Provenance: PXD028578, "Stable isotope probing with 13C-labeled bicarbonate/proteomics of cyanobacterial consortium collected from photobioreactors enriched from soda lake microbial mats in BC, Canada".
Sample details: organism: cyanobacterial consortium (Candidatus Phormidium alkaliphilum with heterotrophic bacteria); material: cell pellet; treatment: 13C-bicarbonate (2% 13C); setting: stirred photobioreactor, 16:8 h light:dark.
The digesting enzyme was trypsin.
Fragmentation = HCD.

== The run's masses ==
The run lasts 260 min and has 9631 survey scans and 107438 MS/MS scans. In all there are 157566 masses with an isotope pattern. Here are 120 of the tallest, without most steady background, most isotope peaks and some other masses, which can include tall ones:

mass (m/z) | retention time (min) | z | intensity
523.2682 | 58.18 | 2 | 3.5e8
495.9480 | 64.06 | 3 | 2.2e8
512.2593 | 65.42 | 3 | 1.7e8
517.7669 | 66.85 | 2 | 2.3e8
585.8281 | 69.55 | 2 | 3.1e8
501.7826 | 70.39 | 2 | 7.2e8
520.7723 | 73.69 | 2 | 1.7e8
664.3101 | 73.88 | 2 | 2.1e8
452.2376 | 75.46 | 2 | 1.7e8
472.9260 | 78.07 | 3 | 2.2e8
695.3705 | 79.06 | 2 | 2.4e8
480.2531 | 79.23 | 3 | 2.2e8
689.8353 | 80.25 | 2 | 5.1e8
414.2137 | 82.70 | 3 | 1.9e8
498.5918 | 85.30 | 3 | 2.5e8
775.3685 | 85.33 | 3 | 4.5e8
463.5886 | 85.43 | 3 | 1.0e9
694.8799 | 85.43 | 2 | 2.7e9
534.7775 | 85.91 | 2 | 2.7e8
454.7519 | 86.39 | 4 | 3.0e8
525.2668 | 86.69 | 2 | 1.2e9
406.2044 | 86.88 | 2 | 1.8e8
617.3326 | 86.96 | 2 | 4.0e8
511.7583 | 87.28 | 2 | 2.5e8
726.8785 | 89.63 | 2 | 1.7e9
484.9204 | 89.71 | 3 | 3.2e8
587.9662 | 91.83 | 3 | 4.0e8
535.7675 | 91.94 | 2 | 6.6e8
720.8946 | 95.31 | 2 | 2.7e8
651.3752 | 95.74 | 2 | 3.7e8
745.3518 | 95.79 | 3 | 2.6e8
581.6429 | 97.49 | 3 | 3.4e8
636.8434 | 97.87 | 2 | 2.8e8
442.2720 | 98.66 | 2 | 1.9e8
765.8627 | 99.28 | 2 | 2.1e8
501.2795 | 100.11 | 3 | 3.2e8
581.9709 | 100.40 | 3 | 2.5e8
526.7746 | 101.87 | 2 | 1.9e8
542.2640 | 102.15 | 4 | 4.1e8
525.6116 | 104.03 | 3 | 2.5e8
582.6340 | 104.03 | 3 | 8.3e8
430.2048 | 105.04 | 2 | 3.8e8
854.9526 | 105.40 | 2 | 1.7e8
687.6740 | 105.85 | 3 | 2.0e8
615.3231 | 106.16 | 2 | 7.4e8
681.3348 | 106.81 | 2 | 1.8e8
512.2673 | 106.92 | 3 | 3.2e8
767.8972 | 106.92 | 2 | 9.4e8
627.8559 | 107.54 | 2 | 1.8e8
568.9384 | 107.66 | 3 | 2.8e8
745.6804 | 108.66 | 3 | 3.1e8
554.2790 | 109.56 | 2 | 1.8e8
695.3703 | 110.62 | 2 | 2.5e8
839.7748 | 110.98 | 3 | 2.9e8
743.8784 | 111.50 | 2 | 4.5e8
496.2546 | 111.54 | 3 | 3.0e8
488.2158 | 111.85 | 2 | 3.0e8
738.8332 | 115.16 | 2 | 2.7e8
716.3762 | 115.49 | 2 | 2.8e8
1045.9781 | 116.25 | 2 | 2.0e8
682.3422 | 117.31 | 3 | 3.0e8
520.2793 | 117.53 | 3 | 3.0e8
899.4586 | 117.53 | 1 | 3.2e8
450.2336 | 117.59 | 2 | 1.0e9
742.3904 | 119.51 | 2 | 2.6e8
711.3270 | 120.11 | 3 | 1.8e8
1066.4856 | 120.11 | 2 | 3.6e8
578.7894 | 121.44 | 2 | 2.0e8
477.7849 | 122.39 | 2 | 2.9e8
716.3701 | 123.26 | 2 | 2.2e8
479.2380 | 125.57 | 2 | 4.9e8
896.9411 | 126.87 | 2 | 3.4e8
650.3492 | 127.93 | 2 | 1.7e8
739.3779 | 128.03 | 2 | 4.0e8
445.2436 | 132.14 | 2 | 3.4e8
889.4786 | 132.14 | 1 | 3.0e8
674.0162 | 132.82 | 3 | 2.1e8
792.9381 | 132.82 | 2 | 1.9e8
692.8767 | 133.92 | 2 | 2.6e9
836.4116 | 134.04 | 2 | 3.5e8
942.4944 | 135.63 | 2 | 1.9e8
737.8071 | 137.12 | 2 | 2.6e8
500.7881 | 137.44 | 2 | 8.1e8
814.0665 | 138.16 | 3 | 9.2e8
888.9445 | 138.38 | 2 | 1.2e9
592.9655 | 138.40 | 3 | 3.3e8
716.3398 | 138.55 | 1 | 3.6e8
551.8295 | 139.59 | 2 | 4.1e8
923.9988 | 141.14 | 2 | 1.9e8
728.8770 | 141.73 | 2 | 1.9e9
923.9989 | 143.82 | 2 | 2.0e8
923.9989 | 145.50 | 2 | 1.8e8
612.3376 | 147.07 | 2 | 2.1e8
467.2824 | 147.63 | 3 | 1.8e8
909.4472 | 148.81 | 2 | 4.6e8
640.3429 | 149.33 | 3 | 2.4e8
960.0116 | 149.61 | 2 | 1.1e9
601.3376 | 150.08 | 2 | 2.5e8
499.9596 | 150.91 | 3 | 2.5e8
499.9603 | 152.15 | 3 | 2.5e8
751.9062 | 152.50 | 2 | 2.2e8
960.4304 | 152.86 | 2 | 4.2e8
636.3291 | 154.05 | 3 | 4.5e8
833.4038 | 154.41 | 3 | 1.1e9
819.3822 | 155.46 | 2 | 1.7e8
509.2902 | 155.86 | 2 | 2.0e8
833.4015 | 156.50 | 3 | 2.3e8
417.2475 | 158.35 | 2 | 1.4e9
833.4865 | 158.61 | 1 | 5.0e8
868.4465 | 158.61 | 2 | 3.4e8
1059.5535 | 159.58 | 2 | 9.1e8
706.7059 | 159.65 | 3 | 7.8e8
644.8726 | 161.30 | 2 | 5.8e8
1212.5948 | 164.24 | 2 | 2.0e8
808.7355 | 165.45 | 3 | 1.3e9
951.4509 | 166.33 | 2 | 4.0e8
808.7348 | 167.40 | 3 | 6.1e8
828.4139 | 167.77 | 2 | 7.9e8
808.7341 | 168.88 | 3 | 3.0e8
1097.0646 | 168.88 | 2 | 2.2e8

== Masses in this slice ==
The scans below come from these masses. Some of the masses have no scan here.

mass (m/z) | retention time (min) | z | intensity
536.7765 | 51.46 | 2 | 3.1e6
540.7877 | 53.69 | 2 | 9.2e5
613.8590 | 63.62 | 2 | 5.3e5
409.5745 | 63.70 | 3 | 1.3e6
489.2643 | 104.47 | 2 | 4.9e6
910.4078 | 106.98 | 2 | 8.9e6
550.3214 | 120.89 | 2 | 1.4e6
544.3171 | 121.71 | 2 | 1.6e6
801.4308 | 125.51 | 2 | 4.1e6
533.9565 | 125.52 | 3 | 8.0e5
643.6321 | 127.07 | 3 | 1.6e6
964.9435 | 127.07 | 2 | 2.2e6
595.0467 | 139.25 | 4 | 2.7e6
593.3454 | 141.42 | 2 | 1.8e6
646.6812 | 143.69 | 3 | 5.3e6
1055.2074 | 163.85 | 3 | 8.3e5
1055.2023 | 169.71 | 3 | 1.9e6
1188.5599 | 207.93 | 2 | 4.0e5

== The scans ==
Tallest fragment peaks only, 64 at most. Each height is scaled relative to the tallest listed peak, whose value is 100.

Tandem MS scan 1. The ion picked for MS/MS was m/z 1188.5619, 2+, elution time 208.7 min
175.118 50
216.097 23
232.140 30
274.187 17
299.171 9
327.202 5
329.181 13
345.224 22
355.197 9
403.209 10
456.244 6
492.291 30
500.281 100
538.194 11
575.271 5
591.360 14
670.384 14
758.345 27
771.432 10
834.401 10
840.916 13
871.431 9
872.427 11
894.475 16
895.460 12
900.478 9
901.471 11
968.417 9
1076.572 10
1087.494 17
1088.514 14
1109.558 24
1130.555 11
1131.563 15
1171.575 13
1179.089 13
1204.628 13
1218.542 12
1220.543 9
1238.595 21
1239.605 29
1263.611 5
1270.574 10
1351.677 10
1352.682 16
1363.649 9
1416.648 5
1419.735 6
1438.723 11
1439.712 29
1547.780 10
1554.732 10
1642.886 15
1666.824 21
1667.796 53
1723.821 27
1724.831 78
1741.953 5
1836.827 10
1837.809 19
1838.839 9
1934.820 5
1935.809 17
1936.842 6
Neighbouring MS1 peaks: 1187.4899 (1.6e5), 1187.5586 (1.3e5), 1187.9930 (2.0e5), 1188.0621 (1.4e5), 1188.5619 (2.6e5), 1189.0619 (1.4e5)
Best match: FGMSDLGPMSLESQSSEVFLGR selected as M+2
Certainty: very high, 99%
Peak labels:
- y1, 175.118
- y2, 232.140
- y3, 345.224
- y4, 492.291
- b5, 538.194
- y5, 591.360
- y8, 894.475
- y10, 1109.558
- y11, 1238.595
- y11 iso1, 1239.605
- y12, 1351.677
- y12 iso1, 1352.682
- y13, 1438.723
- y15, 1666.824
- y16, 1723.821
- y16 iso1, 1724.831

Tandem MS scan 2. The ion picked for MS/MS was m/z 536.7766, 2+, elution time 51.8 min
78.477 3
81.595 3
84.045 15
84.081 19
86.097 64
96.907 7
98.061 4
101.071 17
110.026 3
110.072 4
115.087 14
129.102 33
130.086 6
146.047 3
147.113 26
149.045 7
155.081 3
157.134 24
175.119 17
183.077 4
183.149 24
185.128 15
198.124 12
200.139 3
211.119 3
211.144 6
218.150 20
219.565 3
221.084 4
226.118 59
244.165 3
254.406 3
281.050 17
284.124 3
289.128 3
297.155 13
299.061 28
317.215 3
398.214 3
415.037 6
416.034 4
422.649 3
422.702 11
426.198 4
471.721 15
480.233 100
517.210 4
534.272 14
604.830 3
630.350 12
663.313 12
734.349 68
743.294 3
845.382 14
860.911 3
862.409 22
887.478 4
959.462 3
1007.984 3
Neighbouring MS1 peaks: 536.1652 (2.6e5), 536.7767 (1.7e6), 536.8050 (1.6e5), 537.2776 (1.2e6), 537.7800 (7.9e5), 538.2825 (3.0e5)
Best match: IPQAEGC[+57.0215]VAK
Certainty: very high, 99%
Peak labels:
- Imm-E-H2O, 84.045
- Imm-K-NH3, 84.081
- Imm-L/I, 86.097
- Imm-Q, 101.071
- y1-H2O, 129.102
- y1-NH3, 130.086
- y1, 147.113
- a2, 183.149
- internal PQ-CO, 198.124
- y2-H2O, 200.139
- b2, 211.144
- y2, 218.150
- internal PQ, 226.118
- internal PQA, 297.155
- y3, 317.215
- y8-H2O(2+), 422.702
- internal PQAE, 426.198
- y9-NH3(2+), 471.721
- y9(2+), 480.233
- y5, 534.272
- y6, 663.313
- y7, 734.349
- y8-NH3, 845.382
- y8, 862.409
- y9, 959.462

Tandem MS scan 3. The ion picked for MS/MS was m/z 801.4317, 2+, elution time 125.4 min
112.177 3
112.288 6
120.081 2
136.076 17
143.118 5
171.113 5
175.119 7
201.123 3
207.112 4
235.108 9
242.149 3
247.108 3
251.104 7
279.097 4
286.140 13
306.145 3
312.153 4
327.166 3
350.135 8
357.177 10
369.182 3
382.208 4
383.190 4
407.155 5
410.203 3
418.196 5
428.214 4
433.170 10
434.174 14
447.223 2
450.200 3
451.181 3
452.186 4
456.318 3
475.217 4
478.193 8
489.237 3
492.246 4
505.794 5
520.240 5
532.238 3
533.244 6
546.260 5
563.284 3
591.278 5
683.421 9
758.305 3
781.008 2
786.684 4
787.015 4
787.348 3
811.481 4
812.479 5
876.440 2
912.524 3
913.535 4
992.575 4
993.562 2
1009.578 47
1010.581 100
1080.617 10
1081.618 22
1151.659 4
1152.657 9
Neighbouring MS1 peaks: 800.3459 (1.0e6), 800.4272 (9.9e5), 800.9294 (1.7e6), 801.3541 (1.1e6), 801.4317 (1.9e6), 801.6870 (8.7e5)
Best match: GLDYAAPTGAPVVAAAR selected as M+2
Certainty: very high, 99%
Peak labels:
- Imm-Y, 136.076
- a2, 143.118
- b2, 171.113
- y1, 175.119
- internal VAA, 242.149
- b3, 286.140
- internal YAA, 306.145
- internal APTG, 327.166
- internal DYA, 350.135
- a5, 492.246
- b5, 520.240
- a6, 563.284
- b6, 591.278
- y7, 683.421
- y9, 811.481
- y9 iso1, 812.479
- y10, 912.524
- y10 iso1, 913.535
- y11, 1009.578
- y11 iso1, 1010.581
- y12, 1080.617
- y12 iso1, 1081.618
- y13, 1151.659
- y13 iso1, 1152.657

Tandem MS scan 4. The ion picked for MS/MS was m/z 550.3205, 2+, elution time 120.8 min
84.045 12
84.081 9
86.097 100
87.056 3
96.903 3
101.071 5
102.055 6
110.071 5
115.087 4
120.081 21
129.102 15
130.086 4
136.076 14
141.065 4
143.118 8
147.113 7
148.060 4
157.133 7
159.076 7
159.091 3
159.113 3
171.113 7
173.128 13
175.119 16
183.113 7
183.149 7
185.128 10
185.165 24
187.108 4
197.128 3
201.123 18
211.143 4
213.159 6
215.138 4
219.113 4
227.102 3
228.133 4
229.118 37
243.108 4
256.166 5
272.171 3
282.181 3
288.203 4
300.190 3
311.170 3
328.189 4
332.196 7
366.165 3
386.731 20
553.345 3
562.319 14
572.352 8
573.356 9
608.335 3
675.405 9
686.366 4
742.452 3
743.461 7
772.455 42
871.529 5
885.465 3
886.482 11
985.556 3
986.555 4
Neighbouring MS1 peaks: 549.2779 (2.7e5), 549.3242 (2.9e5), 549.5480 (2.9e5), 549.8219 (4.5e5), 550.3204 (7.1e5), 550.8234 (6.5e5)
Best match: LDVPLSQSLK
Certainty: very high, 99%
Peak labels:
- Imm-Q-NH3, 84.045
- Imm-K-NH3, 84.081
- Imm-L/I, 86.097
- Imm-Q, 101.071
- y1-H2O, 129.102
- y1-NH3, 130.086
- y1, 147.113
- internal PL-CO, 183.149
- internal VP, 197.128
- a2, 201.123
- internal PL, 211.143
- b2, 229.118
- a3, 300.190
- b3, 328.189
- y7(2+), 386.731
- y5, 562.319
- y6, 675.405
- y7, 772.455
- y8, 871.529
- y9, 986.555

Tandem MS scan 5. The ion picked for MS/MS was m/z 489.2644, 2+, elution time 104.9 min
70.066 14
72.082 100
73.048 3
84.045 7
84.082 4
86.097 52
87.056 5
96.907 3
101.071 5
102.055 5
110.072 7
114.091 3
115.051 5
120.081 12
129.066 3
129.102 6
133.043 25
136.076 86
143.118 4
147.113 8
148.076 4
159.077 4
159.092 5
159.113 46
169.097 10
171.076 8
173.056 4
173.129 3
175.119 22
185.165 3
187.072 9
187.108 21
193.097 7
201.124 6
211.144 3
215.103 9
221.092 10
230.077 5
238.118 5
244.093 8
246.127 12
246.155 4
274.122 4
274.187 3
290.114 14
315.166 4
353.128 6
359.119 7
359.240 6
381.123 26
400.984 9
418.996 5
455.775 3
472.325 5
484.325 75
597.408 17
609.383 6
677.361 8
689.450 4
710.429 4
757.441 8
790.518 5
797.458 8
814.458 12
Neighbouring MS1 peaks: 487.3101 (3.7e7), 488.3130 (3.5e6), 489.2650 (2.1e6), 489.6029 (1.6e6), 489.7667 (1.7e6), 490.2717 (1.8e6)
Best match: YGC[+57.0215]LPIVR
Certainty: very high, 98%
Peak labels:
- Imm-P, 70.066
- Imm-V, 72.082
- Imm-L/I, 86.097
- Imm-C(cam), 133.043
- Imm-Y, 136.076
- y1, 175.119
- a2, 193.097
- internal LP, 211.144
- b2, 221.092
- internal C[+57.0215]L-CO, 246.127
- internal C[+57.0215]L, 274.122
- y2, 274.187
- a3, 353.128
- b3, 381.123
- y4, 484.325
- y5, 597.408
- y6, 757.441
- y7, 814.458

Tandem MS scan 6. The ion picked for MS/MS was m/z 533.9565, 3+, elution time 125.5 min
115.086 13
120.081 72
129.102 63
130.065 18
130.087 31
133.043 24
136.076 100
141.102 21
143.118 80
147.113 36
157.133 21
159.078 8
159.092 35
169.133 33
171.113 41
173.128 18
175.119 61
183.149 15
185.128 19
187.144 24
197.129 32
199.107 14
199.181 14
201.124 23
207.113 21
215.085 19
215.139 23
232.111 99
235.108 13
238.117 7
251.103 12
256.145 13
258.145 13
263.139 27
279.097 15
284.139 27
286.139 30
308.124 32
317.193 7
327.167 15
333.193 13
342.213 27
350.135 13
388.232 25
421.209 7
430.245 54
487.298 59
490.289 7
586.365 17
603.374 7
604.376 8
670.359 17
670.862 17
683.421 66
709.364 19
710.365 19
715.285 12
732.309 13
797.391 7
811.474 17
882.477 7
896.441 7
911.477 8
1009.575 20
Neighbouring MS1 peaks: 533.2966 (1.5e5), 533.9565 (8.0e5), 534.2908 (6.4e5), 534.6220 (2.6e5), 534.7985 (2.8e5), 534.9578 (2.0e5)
Best match: GLDYAAPTGAPVVAAAR
Certainty: very high, 99%
Peak labels:
- Imm-Y, 136.076
- a2, 143.118
- b2, 171.113
- y1, 175.119
- a3, 258.145
- b3, 286.139
- y3, 317.193
- internal APTG, 327.167
- y7(2+), 342.213
- internal DYA, 350.135
- y4, 388.232
- y5, 487.298
- y6, 586.365
- y7, 683.421
- y9, 811.474
- y11, 1009.575

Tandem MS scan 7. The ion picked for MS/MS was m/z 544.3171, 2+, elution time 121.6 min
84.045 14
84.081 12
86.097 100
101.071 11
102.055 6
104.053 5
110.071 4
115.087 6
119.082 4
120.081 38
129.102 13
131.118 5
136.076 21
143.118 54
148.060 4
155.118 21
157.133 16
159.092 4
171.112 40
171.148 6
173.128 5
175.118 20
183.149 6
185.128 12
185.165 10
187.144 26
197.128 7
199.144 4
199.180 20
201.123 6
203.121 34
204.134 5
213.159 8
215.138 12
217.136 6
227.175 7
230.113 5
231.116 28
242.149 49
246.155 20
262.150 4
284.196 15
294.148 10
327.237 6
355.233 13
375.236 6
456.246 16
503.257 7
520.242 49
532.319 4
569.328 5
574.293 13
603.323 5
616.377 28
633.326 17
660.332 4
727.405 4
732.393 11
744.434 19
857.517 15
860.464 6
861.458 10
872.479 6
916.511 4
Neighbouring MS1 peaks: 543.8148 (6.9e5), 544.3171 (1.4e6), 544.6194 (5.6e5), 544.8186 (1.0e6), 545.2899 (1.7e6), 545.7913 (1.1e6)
Best match: VMLQAGILSR
Certainty: high, 95%
Peak labels:
- Imm-Q-NH3, 84.045
- Imm-L/I, 86.097
- Imm-Q, 101.071
- Imm-M, 104.053
- y1, 175.118
- a2, 203.121
- b2, 231.116
- y2, 262.150
- internal GIL, 284.196
- y3, 375.236
- y6, 616.377
- y7-NH3, 727.405
- y7, 744.434
- y8, 857.517
Another precursor seems to contribute: AVALVIPEM[+15.9949]K (2+), giving b2 171.112, b3 242.149, y2 294.148, b4 355.233, y4 520.242, y5 633.326, y6 732.393, y8 916.511

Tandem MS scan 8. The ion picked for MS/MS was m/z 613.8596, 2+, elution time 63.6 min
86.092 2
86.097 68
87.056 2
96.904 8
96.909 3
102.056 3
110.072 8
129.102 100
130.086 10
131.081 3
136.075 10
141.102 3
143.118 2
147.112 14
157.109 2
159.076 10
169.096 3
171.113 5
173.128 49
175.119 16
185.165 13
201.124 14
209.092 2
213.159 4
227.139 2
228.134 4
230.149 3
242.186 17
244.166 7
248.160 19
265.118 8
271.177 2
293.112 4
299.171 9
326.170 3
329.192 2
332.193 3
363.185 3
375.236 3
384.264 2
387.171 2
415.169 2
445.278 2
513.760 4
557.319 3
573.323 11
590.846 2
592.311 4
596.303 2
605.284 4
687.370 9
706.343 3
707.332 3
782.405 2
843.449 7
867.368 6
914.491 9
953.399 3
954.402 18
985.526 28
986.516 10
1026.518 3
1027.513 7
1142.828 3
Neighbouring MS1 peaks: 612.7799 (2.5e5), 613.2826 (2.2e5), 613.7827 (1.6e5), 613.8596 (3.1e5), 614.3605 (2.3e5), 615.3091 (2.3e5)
Best match: LKAAGVNPIDTK
Certainty: very high, 99%
Peak labels:
- Imm-L/I, 86.097
- Imm-N, 87.056
- y1-H2O, 129.102
- y1-NH3, 130.086
- y1, 147.112
- internal AGV, 228.134
- y2-H2O, 230.149
- b2, 242.186
- y2, 248.160
- internal KAA, 271.177
- internal AAGV, 299.171
- internal PID, 326.170
- y3, 363.185
- b4, 384.264
- y11(2+), 557.319
- y5, 573.323
- y6, 687.370
- y8, 843.449
- y9, 914.491
- y10, 985.526

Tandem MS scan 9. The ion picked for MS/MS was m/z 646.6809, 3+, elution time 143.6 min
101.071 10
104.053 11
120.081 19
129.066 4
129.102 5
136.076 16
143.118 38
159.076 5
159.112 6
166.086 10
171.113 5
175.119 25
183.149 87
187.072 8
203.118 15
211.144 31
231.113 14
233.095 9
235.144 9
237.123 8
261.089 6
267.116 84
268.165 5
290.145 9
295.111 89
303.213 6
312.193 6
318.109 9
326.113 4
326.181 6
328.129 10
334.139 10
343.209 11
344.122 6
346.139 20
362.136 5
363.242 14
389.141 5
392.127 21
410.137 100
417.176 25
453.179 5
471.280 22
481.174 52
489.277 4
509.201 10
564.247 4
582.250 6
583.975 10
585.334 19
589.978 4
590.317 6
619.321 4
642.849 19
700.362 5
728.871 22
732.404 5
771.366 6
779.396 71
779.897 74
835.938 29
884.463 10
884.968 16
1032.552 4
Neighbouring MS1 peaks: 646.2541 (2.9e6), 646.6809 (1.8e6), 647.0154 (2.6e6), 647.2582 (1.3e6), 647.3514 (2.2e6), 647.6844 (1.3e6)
Best match: GIPLTGDDIDTDRIIPAR
Certainty: very high, 99%
Peak labels:
- a2, 143.118
- b2, 171.113
- y1, 175.119
- b3, 268.165
- internal PLT, 312.193
- y3-NH3, 326.181
- y3, 343.209
- y6(2+), 363.242
- y8(2+), 471.280
- y10(2+), 585.334
- y16(3+), 589.978
- y16(3+) iso1, 590.317
- y11(2+), 642.849
- y12(2+), 700.362
- y13(2+), 728.871
- y14(2+), 779.396
- y14(2+) iso1, 779.897
- y15(2+), 835.938
- y16(2+), 884.463
- y16(2+) iso1, 884.968

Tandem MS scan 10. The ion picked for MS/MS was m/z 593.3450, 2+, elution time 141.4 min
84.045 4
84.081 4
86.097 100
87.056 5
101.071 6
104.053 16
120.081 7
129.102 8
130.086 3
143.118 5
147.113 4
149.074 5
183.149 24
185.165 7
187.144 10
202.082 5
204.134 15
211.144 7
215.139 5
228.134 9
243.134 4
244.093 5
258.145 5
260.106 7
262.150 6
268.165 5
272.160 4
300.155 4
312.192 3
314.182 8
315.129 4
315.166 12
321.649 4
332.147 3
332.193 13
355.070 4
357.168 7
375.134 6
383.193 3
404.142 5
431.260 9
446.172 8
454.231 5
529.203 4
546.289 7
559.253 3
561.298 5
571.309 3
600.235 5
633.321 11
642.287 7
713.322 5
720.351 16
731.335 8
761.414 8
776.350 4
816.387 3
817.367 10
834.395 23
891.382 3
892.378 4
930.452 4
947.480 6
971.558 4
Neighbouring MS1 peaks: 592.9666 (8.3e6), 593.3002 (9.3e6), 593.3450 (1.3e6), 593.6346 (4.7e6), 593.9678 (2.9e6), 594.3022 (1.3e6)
Best match: TLPLTVALDSR
Certainty: very high, 99%
Peak labels:
- Imm-L/I, 86.097
- a2, 187.144
- b2, 215.139
- y2, 262.150
- internal TVA, 272.160
- internal ALD, 300.155
- b3, 312.192
- y5, 561.298
- y7, 761.414
- y9, 971.558
Another precursor seems to contribute: MQDAITAVINSSDVQGK (3+), giving y1 147.113, y2 204.134, b2 260.106, y3 332.193, b3 375.134, y4 431.260, b4 446.172, y5 546.289, b5 559.253, y6 633.321, y7 720.351, b7 731.335, y8 834.395, y9 947.480

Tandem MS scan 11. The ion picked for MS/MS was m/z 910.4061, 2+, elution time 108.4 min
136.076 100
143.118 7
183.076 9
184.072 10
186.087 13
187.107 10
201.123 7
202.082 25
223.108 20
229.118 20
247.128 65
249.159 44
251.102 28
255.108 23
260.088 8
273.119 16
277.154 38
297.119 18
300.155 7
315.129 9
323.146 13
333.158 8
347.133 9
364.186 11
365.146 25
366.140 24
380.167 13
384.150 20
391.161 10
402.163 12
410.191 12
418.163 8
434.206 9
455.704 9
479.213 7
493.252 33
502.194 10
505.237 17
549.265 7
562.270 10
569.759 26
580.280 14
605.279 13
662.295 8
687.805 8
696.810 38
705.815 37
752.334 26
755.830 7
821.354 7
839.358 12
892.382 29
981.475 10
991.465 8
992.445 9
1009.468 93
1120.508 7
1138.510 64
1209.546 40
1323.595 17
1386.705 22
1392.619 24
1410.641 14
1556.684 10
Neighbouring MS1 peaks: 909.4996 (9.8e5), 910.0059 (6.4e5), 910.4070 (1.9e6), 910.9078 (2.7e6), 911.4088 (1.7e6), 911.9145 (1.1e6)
Best match: ANHGLSGDSAVEANSYLD
Certainty: very high, 99%
Peak labels:
- Imm-Y, 136.076
- internal NS-H2O, 184.072
- b2, 186.087
- internal LS, 201.123
- internal NS, 202.082
- internal SY-CO, 223.108
- y2-H2O, 229.118
- y2, 247.128
- internal YL-CO, 249.159
- internal SY, 251.102
- internal ANS-H2O, 255.108
- internal SGD, 260.088
- internal ANS, 273.119
- internal YL, 277.154
- internal EAN-H2O, 297.119
- internal AVE, 300.155
- internal EAN, 315.129
- b3, 323.146
- internal NSY-H2O, 347.133
- internal SYL, 364.186
- internal NSY, 365.146
- b4, 380.167
- internal EANS, 402.163
- y3, 410.191
- b10(2+), 455.704
- y4-H2O, 479.213
- b5, 493.252
- b11(2+), 505.237
- b6-H2O, 562.270
- b12(2+), 569.759
- b6, 580.280
- b13(2+), 605.279
- b14(2+), 662.295
- b15-H2O(2+), 696.810
- b15(2+), 705.815
- b8, 752.334
- b9-H2O, 821.354
- b9, 839.358
- b10-H2O, 892.382
- a11, 981.475
- b11-H2O, 991.465
- b11-NH3, 992.445
- b11, 1009.468
- b12-H2O, 1120.508
- b12, 1138.510
- b13, 1209.546
- b14, 1323.595
- b15-H2O, 1392.619

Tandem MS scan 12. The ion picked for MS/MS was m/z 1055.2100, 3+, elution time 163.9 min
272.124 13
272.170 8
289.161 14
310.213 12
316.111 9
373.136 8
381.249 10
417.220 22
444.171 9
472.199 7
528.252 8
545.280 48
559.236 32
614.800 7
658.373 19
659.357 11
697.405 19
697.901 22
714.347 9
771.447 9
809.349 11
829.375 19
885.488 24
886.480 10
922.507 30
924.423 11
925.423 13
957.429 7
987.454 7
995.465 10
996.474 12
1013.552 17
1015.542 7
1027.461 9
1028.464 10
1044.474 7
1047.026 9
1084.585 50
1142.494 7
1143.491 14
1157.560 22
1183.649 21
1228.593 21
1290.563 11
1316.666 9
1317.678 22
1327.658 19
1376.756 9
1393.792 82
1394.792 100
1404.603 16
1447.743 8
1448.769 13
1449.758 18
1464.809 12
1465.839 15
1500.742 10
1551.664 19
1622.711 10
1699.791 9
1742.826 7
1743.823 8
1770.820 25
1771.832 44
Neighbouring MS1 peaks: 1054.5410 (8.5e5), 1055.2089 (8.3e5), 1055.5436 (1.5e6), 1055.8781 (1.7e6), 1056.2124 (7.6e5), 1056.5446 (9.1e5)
Best match: NN[+0.9840]TIRNNGTGIAVGDEAAPLIANNLIQQNR selected as M+1
Certainty: very low, 30%
Could also be: N[+0.9840]NTIRNNGTGIAVGDEAAPLIANNLIQQNR selected as M+1 (very low, 25%); NNTIRN[+0.9840]NGTGIAVGDEAAPLIANNLIQQNR selected as M+1 (very low, 20%); NNTIRNN[+0.9840]GTGIAVGDEAAPLIANNLIQQNR selected as M+1 (very low, 15%)
Peak labels (best match):
- internal VGD, 272.124
- y2, 289.161
- internal DEA, 316.111
- internal GDEA, 373.136
- y3, 417.220
- y4-NH3, 528.252
- y4, 545.280
- y5, 658.373
- y12(2+), 697.405
- y12(2+) iso1, 697.901
- b6, 714.347
- y6, 771.447
- y7, 885.488
- b19-NH3(2+), 925.423
- b21(2+), 1047.026
- y10, 1183.649
- y12-NH3, 1376.756
- y12, 1393.792
- y12 iso1, 1394.792
- y13, 1464.809

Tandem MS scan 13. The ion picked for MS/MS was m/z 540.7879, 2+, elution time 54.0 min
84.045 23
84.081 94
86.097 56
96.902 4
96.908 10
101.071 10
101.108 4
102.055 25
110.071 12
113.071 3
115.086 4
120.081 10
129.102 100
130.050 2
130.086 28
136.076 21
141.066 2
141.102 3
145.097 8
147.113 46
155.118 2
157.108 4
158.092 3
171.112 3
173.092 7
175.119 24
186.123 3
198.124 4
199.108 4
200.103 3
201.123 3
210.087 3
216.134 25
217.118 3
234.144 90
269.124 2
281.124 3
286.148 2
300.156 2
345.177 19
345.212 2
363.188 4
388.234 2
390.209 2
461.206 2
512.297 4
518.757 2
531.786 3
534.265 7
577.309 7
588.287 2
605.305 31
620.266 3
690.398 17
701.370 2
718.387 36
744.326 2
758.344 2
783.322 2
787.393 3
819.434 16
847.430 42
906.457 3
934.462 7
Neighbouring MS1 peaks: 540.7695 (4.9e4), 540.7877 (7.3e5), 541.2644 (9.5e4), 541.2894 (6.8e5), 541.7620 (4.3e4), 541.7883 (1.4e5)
Best match: REFTALESK
Certainty: very high, 99%
Peak labels:
- Imm-E-H2O, 84.045
- Imm-K-NH3, 84.081
- Imm-L/I, 86.097
- Imm-K, 101.108
- Imm-E, 102.055
- Imm-F, 120.081
- y1-H2O, 129.102
- y1-NH3, 130.086
- internal TA-CO, 145.097
- y1, 147.113
- internal TA, 173.092
- y2-H2O, 216.134
- y2-NH3, 217.118
- y2, 234.144
- b2-NH3, 269.124
- b2, 286.148
- y3-H2O, 345.177
- y3, 363.188
- p-H2O(2+), 531.786
- b4, 534.265
- a5, 577.309
- b5, 605.305
- b6, 718.387
- a7, 819.434
- b7, 847.430
- y8-H2O, 906.457
- b8, 934.462

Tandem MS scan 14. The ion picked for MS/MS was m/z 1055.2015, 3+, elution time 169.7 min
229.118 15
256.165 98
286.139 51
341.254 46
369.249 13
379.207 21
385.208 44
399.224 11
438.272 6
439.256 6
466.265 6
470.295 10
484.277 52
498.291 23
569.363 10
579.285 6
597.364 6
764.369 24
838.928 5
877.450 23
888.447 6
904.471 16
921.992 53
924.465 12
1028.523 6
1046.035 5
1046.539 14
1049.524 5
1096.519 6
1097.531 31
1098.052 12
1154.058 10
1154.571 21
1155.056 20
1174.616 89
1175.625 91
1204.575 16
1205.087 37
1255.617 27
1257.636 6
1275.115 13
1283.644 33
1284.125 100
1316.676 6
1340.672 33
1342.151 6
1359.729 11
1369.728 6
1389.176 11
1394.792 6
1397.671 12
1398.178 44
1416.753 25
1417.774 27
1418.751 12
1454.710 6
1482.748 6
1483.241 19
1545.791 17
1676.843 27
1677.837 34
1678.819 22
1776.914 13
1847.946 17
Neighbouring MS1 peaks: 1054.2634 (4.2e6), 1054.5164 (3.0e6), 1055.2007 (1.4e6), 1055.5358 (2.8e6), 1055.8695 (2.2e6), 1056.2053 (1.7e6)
Best match: unknown

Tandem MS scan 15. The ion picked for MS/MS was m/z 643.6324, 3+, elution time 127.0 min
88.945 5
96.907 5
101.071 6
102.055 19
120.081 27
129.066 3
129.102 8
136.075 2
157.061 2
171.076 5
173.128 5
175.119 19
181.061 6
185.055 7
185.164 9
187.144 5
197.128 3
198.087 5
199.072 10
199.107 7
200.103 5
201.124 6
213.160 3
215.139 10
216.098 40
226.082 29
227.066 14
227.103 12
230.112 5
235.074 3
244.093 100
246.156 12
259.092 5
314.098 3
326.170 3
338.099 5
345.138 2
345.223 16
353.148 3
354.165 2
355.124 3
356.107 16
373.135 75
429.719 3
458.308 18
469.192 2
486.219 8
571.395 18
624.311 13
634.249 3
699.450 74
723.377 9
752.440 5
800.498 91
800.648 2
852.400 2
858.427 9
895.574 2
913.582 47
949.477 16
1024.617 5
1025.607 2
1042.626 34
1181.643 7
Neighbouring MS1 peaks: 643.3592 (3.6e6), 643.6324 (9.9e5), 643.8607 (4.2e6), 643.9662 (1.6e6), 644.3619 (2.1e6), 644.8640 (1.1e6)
Best match: SM[+15.9949]AEAQAQFPEVGFTGSR
Certainty: high, 90%
Peak labels:
- Imm-Q, 101.071
- Imm-E, 102.055
- Imm-F, 120.081
- b2-CH4SO, 171.076
- y1, 175.119
- b2, 235.074
- y6, 624.311
- b6, 634.249
- y7, 723.377
- y9, 949.477

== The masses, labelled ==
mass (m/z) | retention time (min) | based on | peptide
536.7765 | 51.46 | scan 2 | IPQAEGC[+57.0215]VAK
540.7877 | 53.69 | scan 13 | REFTALESK
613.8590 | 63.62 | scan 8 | LKAAGVNPIDTK
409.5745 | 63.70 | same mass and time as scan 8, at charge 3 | LKAAGVNPIDTK
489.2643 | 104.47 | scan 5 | YGC[+57.0215]LPIVR
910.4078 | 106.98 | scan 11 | ANHGLSGDSAVEANSYLD
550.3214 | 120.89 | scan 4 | LDVPLSQSLK
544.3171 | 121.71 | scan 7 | VMLQAGILSR
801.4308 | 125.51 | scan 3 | GLDYAAPTGAPVVAAAR selected as M+2
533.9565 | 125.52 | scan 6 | GLDYAAPTGAPVVAAAR
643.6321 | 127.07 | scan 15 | SM[+15.9949]AEAQAQFPEVGFTGSR
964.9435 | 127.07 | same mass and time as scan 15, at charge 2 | SM[+15.9949]AEAQAQFPEVGFTGSR
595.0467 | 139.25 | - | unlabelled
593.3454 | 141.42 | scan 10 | TLPLTVALDSR
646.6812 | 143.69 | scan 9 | GIPLTGDDIDTDRIIPAR
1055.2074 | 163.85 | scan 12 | NN[+0.9840]TIRNNGTGIAVGDEAAPLIANNLIQQNR selected as M+1 (uncertain)
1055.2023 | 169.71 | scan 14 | unlabelled
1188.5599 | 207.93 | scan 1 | FGMSDLGPMSLESQSSEVFLGR selected as M+2